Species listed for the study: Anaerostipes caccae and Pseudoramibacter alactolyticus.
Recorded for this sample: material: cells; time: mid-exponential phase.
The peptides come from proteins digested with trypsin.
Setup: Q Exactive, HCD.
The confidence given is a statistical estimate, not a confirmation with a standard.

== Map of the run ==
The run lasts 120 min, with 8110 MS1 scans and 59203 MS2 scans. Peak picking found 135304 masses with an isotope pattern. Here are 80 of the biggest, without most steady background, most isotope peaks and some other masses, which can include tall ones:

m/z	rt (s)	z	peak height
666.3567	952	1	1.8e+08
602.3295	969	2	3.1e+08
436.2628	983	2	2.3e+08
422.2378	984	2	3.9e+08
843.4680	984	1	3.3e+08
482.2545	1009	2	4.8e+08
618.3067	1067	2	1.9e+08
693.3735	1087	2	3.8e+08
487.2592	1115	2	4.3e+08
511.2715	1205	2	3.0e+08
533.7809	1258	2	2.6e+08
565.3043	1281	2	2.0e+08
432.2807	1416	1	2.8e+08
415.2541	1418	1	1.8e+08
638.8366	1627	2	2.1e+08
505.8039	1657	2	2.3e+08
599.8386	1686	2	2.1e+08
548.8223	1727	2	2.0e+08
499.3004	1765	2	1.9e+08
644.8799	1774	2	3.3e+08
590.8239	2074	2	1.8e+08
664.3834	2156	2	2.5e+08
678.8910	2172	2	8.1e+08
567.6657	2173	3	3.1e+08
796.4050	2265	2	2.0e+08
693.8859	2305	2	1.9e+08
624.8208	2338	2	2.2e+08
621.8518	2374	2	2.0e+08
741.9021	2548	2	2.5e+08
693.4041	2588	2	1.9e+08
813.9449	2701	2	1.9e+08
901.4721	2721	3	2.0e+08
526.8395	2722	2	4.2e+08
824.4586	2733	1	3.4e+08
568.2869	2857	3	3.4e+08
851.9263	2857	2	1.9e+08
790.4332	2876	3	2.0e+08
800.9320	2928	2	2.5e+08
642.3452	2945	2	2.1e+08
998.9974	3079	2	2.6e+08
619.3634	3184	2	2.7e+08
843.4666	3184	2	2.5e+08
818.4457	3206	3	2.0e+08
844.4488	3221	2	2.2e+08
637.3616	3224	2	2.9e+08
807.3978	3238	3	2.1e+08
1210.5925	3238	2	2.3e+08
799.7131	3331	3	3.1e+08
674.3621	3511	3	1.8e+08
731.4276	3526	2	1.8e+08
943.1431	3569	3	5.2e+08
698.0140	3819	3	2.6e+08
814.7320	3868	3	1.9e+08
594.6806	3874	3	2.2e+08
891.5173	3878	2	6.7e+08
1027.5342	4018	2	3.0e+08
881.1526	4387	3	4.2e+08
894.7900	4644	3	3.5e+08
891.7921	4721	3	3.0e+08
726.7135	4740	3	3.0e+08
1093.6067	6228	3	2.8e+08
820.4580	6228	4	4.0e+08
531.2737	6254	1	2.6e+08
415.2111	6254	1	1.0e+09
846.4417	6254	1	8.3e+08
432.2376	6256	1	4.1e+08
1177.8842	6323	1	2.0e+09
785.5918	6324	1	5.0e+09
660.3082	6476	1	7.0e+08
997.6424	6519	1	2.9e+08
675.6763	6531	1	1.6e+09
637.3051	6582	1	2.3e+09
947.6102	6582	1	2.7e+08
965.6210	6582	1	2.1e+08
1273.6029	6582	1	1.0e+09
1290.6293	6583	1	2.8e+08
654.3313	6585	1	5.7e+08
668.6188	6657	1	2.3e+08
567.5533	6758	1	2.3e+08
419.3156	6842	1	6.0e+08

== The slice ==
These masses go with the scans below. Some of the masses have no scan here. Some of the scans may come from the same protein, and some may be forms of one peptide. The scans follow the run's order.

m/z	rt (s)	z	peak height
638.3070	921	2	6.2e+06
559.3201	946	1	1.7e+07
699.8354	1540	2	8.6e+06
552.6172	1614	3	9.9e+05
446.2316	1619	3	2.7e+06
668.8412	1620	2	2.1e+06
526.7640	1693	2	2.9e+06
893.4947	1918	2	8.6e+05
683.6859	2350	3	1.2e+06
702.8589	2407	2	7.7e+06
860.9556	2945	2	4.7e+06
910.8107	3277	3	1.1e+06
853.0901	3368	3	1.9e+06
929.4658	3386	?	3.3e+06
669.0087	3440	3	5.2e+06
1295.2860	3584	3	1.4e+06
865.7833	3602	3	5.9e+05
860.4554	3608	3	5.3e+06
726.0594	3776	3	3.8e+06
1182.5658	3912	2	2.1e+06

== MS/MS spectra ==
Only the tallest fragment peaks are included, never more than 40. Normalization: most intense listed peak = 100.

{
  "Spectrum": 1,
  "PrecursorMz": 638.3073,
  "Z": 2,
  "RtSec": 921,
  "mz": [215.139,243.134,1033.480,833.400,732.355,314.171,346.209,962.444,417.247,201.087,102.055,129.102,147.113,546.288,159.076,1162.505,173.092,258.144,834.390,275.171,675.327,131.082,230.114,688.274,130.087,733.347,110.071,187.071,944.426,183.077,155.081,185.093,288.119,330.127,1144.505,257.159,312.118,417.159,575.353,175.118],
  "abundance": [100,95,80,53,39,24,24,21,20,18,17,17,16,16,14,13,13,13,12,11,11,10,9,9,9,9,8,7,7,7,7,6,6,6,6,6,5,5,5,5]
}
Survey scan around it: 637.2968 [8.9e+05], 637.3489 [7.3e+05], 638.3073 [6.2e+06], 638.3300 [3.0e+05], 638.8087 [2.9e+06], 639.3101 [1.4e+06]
Peak identities: 147.113: y1 +K, 275.171: y2 +Q, 346.209: y3 +A, 417.247: y4 +A, 546.288: y5 +E, 675.327: y6 +E, 732.355: y7 +G, 833.400: y8 +T, 962.444: y9 +E, 1033.480: y10 +A, 243.134: b2 +IE, 314.171: b3 +A, 129.102: y1-H2O, 130.087: y1-NH3, 257.159: y2-H2O, 258.144: y2-NH3, 944.426: y9-H2O, 1144.505: y11-H2O, 215.139: a2, 131.082: TG-CO internal, 159.076: TG internal, 173.092: EA-CO internal, 183.077: EA-H2O internal, 187.071: GE internal, 201.087: EA internal, 288.119: ETG internal, 417.159: ETGE internal, 102.055: immonium E
Hits:
1) IEAETGEEAAQK, probability 99%
Source protein: Electron transfer flavoprotein small subunit (etfB, E6MI06)

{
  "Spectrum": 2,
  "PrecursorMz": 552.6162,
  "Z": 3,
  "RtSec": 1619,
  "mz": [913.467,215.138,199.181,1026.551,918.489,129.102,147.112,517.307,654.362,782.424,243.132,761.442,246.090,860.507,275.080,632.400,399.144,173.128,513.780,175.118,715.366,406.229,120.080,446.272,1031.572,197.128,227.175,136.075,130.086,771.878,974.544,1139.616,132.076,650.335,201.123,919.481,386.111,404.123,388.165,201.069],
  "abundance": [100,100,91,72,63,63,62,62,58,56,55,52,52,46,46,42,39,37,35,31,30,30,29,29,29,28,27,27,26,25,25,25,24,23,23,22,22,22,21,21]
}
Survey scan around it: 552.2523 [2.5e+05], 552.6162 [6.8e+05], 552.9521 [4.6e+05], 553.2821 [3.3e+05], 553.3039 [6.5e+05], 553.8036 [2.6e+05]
Peak identities: 175.118: y1 +R, 446.272: y4 +TIG, 517.307: y5 +A, 654.362: y6 +H, 782.424: y7 +Q, 913.467: y8 +M, 1026.551: y9 +I, 513.780: y9 2+, 1139.616: y10 +I, 650.335: y11 2+ +C(cam), 771.878: y13 2+ +EN, 243.132: b2 +IE, 215.138: a2, 199.181: II-CO internal, 227.175: II internal, 275.080: NC(cam) internal, 386.111: ENC(cam)-H2O internal, 388.165: NC(cam)I internal, 404.123: ENC(cam) internal
Hits:
1) IENC(cam)IIMQHATIGR, probability 99%
Source protein: Glucose-1-phosphate adenylyltransferase, GlgD subunit (glgD, E6MEA3)

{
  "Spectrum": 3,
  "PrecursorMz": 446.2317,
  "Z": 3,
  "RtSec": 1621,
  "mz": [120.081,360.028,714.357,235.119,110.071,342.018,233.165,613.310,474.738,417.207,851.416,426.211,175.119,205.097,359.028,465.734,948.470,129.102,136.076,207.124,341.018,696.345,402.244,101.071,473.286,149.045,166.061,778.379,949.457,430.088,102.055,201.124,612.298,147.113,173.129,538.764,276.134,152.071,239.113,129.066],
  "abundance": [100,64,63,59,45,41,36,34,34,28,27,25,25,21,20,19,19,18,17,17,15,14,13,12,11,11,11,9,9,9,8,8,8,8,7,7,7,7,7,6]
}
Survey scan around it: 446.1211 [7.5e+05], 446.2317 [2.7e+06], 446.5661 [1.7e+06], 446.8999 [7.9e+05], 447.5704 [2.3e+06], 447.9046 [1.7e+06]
Peak identities: 175.119: y1 +R, 613.310: y5, 714.357: y6 +T, 851.416: y7 +H, 426.211: y7 2+, 948.470: y8 +P, 474.738: y8 2+, 538.764: y10 2+ +GA, 612.298: y11 2+ +F, 696.345: y6-H2O, 417.207: y7-H2O 2+, 465.734: y8-H2O 2+, 233.165: a2, 101.071: GA-CO internal, 129.066: GA internal, 205.097: FG internal, 207.124: PH-CO internal, 235.119: PH internal, 239.113: HT internal, 276.134: FGA internal, 110.071: immonium H, 120.081: immonium F, 136.076: immonium Y
Hits:
1) IFGAPHTGYFAR, probability 99%
Source protein: Glucose-1-phosphate adenylyltransferase, GlgD subunit (glgD, E6MEA3)

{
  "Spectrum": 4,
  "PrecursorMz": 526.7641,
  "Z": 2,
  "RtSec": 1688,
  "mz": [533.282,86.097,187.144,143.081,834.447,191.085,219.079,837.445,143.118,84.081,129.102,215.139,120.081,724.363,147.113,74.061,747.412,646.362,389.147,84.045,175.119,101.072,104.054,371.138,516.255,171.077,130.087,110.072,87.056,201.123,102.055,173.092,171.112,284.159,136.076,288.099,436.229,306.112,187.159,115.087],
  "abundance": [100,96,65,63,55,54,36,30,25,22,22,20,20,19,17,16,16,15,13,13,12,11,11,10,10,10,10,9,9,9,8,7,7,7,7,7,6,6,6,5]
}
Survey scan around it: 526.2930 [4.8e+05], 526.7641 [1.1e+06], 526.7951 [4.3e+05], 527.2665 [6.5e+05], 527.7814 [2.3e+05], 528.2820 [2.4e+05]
Peak identities: 175.119: y1 +R, 436.229: y4 +FGG, 533.282: y5 +P, 646.362: y6 +L, 747.412: y7 +T, 834.447: y8 +S, 219.079: b2 +SM, 306.112: b3 +S, 516.255: y5-NH3, 288.099: b3-H2O, 389.147: b4-H2O, 191.085: a2, 187.144: TL-CO internal, 215.139: TL internal, 74.061: immonium T, 86.097: immonium L/I, 104.054: immonium M, 120.081: immonium F
Hits:
1) SMSTLPFGGR, probability 99%
Source protein: Glucose-1-phosphate adenylyltransferase, GlgD subunit (glgD, E6MEA3)

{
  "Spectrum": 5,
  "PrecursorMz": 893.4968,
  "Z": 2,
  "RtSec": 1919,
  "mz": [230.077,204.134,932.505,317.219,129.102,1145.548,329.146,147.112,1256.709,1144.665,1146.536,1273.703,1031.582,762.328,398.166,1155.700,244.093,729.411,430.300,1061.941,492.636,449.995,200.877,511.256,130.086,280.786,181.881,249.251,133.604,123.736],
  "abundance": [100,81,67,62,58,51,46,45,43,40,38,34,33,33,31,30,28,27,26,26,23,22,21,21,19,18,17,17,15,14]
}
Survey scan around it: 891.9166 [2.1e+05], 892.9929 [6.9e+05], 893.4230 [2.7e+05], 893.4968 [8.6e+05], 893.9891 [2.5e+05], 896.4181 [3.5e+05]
Peak identities: 147.112: y1 +K, 204.134: y2 +G, 317.219: y3 +L, 430.300: y4 +I, 1256.709: y12, 230.077: b2 +DN, 329.146: b3 +V, 1145.548: b11, 129.102: y1-H2O, 130.086: y1-NH3, 398.166: b4-H2O, 511.256: b5-H2O
Hits:
1) DNVSLTGTKDNPIILGK at M+1, probability 99%
Source protein: Glucose-1-phosphate adenylyltransferase, GlgD subunit (glgD, E6MEA3)

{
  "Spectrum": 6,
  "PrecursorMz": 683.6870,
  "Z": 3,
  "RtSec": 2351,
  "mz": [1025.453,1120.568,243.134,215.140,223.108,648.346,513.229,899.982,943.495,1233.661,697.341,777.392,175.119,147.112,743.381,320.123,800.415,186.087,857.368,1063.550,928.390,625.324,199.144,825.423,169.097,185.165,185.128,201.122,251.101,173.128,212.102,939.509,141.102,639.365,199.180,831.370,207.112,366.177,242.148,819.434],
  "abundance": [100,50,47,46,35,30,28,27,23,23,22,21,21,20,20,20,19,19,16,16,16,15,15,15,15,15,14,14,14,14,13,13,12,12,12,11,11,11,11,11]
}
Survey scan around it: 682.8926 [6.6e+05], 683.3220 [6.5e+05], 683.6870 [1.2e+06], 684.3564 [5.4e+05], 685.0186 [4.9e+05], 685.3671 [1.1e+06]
Peak identities: 175.119: y1 +R, 648.346: y5, 777.392: y6 +E, 1063.550: y9 +TGK, 1120.568: y10 +G, 1233.661: y11 +L, 743.381: y13 2+ +DH, 899.982: y16 2+ +SLI, 943.495: y17 2+ +S, 251.101: b2 +YS, 320.123: b3-H2O, 223.108: a2, 366.177: IDH internal
Hits:
1) YSSLIDHLGTGKEWSLSR, probability 99%
Source protein: Glucose-1-phosphate adenylyltransferase, GlgD subunit (glgD, E6MEA3)

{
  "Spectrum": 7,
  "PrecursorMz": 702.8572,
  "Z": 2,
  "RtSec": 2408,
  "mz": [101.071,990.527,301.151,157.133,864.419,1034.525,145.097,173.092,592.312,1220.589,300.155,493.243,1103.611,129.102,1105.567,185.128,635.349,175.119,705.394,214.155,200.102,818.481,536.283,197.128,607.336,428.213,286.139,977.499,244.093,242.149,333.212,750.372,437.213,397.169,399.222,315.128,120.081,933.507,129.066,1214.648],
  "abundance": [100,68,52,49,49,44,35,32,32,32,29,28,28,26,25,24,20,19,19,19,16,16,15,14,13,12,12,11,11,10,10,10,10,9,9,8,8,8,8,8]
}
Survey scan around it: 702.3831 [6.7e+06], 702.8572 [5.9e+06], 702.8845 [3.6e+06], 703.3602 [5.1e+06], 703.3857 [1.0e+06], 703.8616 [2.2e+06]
Peak identities: 175.119: y1 +R, 437.213: y3 +FD, 536.283: y4 +V, 635.349: y5 +V, 750.372: y6 +D, 864.419: y7 +N, 977.499: y8 +I, 1034.525: y9 +G, 1105.567: y10 +A, 1220.589: y11 +D, 185.128: b2 +AL, 300.155: b3 +D, 428.213: b5 +AG, 157.133: a2, 242.149: AGI internal, 244.093: DAG internal, 120.081: immonium F
Hits:
1) ALDAGINDVVFDR, probability 99%
Source protein: Large ribosomal subunit protein uL18 (rplR, E6MHL0)

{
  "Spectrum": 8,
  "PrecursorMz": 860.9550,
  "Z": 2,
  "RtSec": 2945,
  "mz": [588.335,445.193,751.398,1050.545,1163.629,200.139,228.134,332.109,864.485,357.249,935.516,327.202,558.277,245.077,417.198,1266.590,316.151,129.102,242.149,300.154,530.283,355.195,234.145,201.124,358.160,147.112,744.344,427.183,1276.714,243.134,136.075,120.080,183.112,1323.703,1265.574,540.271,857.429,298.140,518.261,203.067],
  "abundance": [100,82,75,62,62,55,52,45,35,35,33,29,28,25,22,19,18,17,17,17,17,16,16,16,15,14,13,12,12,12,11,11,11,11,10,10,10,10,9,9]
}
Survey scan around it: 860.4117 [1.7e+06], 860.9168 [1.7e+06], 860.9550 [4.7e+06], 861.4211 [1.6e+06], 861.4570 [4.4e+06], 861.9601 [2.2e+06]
Peak identities: 147.112: y1 +K, 234.145: y2 +S, 588.335: y6, 751.398: y7 +Y, 864.485: y8 +I, 935.516: y9 +A, 1050.545: y10 +D, 1163.629: y11 +L, 1276.714: y12 +I, 201.124: b2 +IS, 316.151: b3 +D, 445.193: b4 +E, 558.277: b5 +I, 857.429: b8 +LDA, 129.102: y1-H2O, 183.112: b2-H2O, 298.140: b3-H2O, 427.183: b4-H2O, 540.271: b5-H2O, 417.198: a4, 530.283: a5, 203.067: SD internal, 243.134: EI internal, 245.077: DE internal, 300.154: LDA internal, 332.109: SDE internal, 355.195: PSAV internal, 358.160: DEI internal, 136.075: immonium Y
Hits:
1) ISDEILDAIYPSAVSK, probability 99%
Source protein: Asp23/Gls24 family envelope stress response protein (HMP0721_0538, E6MEV5)

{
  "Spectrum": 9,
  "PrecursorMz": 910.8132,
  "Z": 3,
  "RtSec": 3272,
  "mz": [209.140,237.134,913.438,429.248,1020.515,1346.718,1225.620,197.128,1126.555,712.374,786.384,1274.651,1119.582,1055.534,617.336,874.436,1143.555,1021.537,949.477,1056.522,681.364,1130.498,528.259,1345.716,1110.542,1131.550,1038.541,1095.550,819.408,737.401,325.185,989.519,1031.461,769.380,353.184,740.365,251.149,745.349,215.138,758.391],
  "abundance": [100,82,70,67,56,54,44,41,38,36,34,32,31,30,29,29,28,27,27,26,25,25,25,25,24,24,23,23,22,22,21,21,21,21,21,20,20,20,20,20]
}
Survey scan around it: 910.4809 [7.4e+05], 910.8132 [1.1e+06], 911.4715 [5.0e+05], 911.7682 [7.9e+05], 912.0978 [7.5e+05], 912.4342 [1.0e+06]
Peak identities: 949.477: y9, 1020.515: y10 +A, 1119.582: y11 +V, 251.149: b2 +HI, 712.374: b6, 528.259: b9 2+ +IDD, 1225.620: b11 +VA, 758.391: y7-NH3, 740.365: b14-H2O 2+
Hits:
1) HIYAQVIDDVAGNTLVASSTLDAEVK at M+1, probability 85%
2) none of these, probability 15%
Source protein: Large ribosomal subunit protein uL18 (rplR, E6MHL0)

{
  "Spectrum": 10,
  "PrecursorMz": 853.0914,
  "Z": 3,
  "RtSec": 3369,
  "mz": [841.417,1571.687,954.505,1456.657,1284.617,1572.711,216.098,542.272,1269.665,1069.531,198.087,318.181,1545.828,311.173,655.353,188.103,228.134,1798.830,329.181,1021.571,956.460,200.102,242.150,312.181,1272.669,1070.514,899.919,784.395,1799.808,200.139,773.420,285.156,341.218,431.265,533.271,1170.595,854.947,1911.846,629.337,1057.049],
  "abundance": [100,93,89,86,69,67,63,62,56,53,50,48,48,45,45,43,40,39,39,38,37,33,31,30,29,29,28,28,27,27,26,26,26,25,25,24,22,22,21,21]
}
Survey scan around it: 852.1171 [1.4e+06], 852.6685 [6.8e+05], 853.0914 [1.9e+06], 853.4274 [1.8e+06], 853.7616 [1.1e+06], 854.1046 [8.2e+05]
Peak identities: 312.181: y2 +HR, 542.272: y4 +TE, 655.353: y5 +L, 784.395: y6 +E, 841.417: y7 +G, 954.505: y8 +L, 1069.531: y9 +D, 1170.595: y10 +T, 1284.617: y11 +N, 1456.657: y13 +GD, 1571.687: y14 +D, 1798.830: y16 +NI, 899.919: y16 2+, 956.460: y17 2+ +L, 216.098: b2 +NT, 329.181: b3 +I, 533.271: b5 +GF, 198.087: b2-H2O, 311.173: b3-H2O, 629.337: b6-NH3, 188.103: a2, 200.139: LN-CO internal, 228.134: LN internal, 318.181: IGF internal, 341.218: ILN internal, 431.265: IGFI internal
Hits:
1) NTIGFILNIDGDNTDLGELTEHR, probability 99%
Source protein: Glucose-1-phosphate adenylyltransferase, GlgD subunit (glgD, E6MEA3)

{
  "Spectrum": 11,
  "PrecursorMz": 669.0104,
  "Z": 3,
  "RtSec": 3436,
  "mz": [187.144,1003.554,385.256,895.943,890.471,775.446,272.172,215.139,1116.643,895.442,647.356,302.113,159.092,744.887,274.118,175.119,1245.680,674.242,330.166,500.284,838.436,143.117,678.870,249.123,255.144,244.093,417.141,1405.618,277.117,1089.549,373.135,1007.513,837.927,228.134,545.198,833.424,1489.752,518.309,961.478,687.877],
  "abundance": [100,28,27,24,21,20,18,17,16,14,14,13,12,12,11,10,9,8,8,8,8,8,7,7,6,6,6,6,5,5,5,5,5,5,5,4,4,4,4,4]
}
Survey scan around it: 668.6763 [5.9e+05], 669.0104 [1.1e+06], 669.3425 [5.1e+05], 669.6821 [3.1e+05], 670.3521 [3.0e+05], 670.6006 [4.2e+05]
Peak identities: 175.119: y1 +R, 272.172: y2 +P, 385.256: y3 +I, 500.284: y4 +D, 647.356: y5 +F, 775.446: y6 +K, 890.471: y7 +D, 1003.554: y8 +L, 1116.643: y9 +L, 1245.680: y10 +E, 744.887: y12 2+ +DQ, 837.927: y13 2+ +W, 895.442: y14 2+ +D, 215.139: b2 +TL, 330.166: b3 +D, 255.144: y2-NH3, 187.144: a2, 244.093: DQ internal, 274.118: DW-CO internal, 302.113: DW internal, 373.135: DQE internal, 417.141: DWD internal, 545.198: DWDQ internal, 159.092: immonium W, 838.436: y13 2+ isotope, 895.943: y14 2+ isotope
Hits:
1) TLDWDQELLDKFDIPR at M+1, probability 99%
Source protein: ATP:glycerol 3-phosphotransferase (HMP0721_0959, E6MG26)

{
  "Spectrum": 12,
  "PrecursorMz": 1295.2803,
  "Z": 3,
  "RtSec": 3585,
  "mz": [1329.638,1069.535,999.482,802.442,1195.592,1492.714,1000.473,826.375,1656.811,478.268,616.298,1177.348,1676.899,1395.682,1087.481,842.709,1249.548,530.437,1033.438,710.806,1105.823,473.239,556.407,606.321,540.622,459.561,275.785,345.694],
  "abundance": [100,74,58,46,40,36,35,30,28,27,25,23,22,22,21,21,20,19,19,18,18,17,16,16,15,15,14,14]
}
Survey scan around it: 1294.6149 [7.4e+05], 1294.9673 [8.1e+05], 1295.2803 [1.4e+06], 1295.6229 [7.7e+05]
Peak identities: 616.298: y5, 1069.535: y9, 1329.638: y11 +PY, 1492.714: y12 +Y, 1087.481: y17 2+, 999.482: b9, 1195.592: b11 +PV, 1395.682: b13 +SI
Hits:
1) AILFNHDGMPVSIAQNEFNQYYPYPGWIEQDPK at M+2, probability 35%
2) AILFNHDGMPVSIAQNEFN(deam)QYYPYPGWIEQDPK at M+1, probability 25%
3) AILFNHDGMPVSIAQN(deam)EFNQYYPYPGWIEQDPK at M+1, probability 20%
4) AILFNHDGMPVSIAQ(deam)NEFNQYYPYPGWIEQDPK at M+1, probability 5%
5) none of these, probability 15%
Deamidation and a 13C precursor both add about 1 Da.
Source protein: ATP:glycerol 3-phosphotransferase (HMP0721_0959, E6MG26)

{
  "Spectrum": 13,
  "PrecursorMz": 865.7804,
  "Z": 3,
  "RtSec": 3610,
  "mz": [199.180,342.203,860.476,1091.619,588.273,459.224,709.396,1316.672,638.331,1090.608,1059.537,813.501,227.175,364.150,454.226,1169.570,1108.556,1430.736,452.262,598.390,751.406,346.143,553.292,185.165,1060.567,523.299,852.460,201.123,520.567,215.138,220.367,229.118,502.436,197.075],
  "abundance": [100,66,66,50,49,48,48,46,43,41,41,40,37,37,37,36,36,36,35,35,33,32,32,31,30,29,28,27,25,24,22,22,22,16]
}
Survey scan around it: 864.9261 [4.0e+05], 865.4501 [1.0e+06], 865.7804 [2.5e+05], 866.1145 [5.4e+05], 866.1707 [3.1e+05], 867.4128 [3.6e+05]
Peak identities: 454.226: y4, 553.292: y5 +V, 709.396: y7 +GV, 1059.537: y10 +NHV, 1316.672: y13 +SGI, 1430.736: y14 +N, 227.175: b2 +LI, 342.203: b3 +D, 199.180: a2, 364.150: DFT internal
Hits:
1) LIDFTLSNM(ox)INSGINHVGVVGSYK at M+1, probability 75%
2) LIDFTLSN(deam)M(ox)INSGINHVGVVGSYK, probability 15%
3) none of these, probability 10%
Deamidation and a 13C precursor both add about 1 Da.
Source protein: Glucose-1-phosphate adenylyltransferase, GlgD subunit (glgD, E6MEA3)

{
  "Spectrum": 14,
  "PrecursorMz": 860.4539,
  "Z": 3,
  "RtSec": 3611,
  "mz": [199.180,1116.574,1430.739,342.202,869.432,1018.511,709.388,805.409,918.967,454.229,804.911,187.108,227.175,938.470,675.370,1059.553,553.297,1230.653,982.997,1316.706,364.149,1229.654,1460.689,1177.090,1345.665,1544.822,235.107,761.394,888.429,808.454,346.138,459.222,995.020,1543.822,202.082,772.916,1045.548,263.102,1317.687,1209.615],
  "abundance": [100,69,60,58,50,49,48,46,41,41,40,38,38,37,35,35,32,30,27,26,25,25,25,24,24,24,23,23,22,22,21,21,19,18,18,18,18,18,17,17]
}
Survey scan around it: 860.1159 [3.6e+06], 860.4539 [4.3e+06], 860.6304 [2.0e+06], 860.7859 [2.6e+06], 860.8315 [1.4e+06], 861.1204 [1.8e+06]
Peak identities: 454.229: y4, 553.297: y5 +V, 709.388: y7 +GV, 808.454: y8 +V, 1059.553: y10 +NH, 1229.654: y12 +GI, 1316.706: y13 +S, 1430.739: y14 +N, 1543.822: y15 +I, 938.470: y18 2+ +SNM, 995.020: y19 2+ +L, 1045.548: y20 2+ +T, 227.175: b2 +LI, 342.202: b3 +D, 199.180: a2, 202.082: SN internal, 235.107: DF-CO internal, 263.102: DF internal, 346.138: DFT-H2O internal, 364.149: DFT internal, 1230.653: y12 isotope, 1544.822: y15 isotope
Hits:
1) LIDFTLSNMINSGINHVGVVGSYK at M+1, probability 99%
Source protein: Glucose-1-phosphate adenylyltransferase, GlgD subunit (glgD, E6MEA3)

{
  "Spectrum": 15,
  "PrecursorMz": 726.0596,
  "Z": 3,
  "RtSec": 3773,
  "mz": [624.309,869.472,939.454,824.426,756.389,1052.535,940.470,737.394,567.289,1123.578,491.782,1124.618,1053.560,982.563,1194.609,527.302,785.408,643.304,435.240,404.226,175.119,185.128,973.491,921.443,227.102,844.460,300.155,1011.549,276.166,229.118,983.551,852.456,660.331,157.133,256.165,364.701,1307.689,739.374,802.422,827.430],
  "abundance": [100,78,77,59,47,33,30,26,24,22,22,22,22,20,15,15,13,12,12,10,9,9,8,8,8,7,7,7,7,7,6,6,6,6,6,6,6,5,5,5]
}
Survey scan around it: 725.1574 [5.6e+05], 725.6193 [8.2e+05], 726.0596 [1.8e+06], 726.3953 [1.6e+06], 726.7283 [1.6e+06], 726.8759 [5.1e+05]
Peak identities: 175.119: y1 +R, 276.166: y2 +T, 404.226: y3 +Q, 567.289: y4 +Y, 624.309: y5 +G, 737.394: y6 +L, 824.426: y7 +S, 939.454: y8 +D, 1052.535: y9 +L, 1123.578: y10 +A, 1194.609: y11 +A, 1307.689: y12 +L, 643.304: b6, 756.389: b7 +I, 869.472: b8 +I, 435.240: b8 2+, 982.563: b9 +L, 491.782: b9 2+, 527.302: b10 2+ +A, 921.443: y8-H2O, 157.133: LA-CO internal, 185.128: LA internal, 229.118: ID internal, 256.165: LAA internal, 300.155: ALD internal
Hits:
1) GIDKNDIILAALDSLGYQTR, probability 99%
Source protein: ATP:glycerol 3-phosphotransferase (HMP0721_0959, E6MG26)

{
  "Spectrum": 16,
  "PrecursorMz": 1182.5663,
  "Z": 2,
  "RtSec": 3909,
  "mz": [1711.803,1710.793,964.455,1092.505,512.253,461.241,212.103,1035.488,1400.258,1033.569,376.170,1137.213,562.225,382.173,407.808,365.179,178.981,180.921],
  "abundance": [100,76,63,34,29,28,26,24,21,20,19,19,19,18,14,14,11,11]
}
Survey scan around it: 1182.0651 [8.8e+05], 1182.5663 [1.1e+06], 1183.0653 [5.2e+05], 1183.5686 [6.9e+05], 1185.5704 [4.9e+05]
Peak identities: 964.455: y8, 1035.488: y9 +A, 1092.505: y10 +G, 1710.793: y16, 212.103: b3-H2O, 376.170: PMF internal, 382.173: AYF internal, 562.225: PYWD internal, 1711.803: y16 isotope
Hits:
1) GTAYFLPMFSGVGAPYWDANAK at M+1, probability 60%
2) none of these, probability 40%
Source protein: ATP:glycerol 3-phosphotransferase (HMP0721_0959, E6MG26), if the peptide is right

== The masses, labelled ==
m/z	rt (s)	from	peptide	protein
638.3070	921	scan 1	IEAETGEEAAQK	etfB
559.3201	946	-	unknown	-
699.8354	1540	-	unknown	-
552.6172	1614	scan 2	IENC(cam)IIMQHATIGR	glgD
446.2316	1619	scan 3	IFGAPHTGYFAR	glgD
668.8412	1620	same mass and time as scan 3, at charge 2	IFGAPHTGYFAR	glgD
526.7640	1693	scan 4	SMSTLPFGGR	glgD
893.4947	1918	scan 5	DNVSLTGTKDNPIILGK at M+1	glgD
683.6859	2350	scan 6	YSSLIDHLGTGKEWSLSR	glgD
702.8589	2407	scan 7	ALDAGINDVVFDR	rplR
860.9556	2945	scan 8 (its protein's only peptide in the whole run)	ISDEILDAIYPSAVSK	Asp23/Gls24 family envelope stress response protein (E6MEV5) (rests on one peptide)
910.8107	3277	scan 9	HIYAQVIDDVAGNTLVASSTLDAEVK at M+1	rplR
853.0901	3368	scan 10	NTIGFILNIDGDNTDLGELTEHR	glgD
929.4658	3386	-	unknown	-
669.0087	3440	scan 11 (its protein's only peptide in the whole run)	TLDWDQELLDKFDIPR at M+1	ATP:glycerol 3-phosphotransferase (E6MG26) (rests on one peptide)
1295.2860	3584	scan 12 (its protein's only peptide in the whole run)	AILFNHDGMPVSIAQNEFNQYYPYPGWIEQDPK at M+2 (uncertain)	ATP:glycerol 3-phosphotransferase (E6MG26) (rests on one peptide)
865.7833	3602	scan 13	LIDFTLSNM(ox)INSGINHVGVVGSYK at M+1 (uncertain)	glgD
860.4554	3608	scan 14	LIDFTLSNMINSGINHVGVVGSYK at M+1	glgD
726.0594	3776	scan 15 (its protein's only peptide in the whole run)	GIDKNDIILAALDSLGYQTR	ATP:glycerol 3-phosphotransferase (E6MG26) (rests on one peptide)
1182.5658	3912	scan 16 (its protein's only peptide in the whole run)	GTAYFLPMFSGVGAPYWDANAK at M+1 (uncertain)	ATP:glycerol 3-phosphotransferase (E6MG26), if the peptide is right (rests on one peptide)

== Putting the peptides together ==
- Scans 2, 3, 4, 5, 6, 10, 13 and 14: 7 peptides of Glucose-1-phosphate adenylyltransferase, GlgD subunit (glgD, E6MEA3). These scans cover residues 3-35, 38-79, 230-241, 321-334 and 351-367 of its 371 residues.
- Scans 7 and 9: 2 peptides of Large ribosomal subunit protein uL18 (rplR, E6MHL0). These scans cover residues 39-64 and 87-99 of its 122 residues.
- Scans 11, 12 and 15: 3 peptides of ATP:glycerol 3-phosphotransferase (HMP0721_0959, E6MG26). These scans cover residues 18-50, 198-213 and 373-392 of its 513 residues. Scan 16 may belong here too.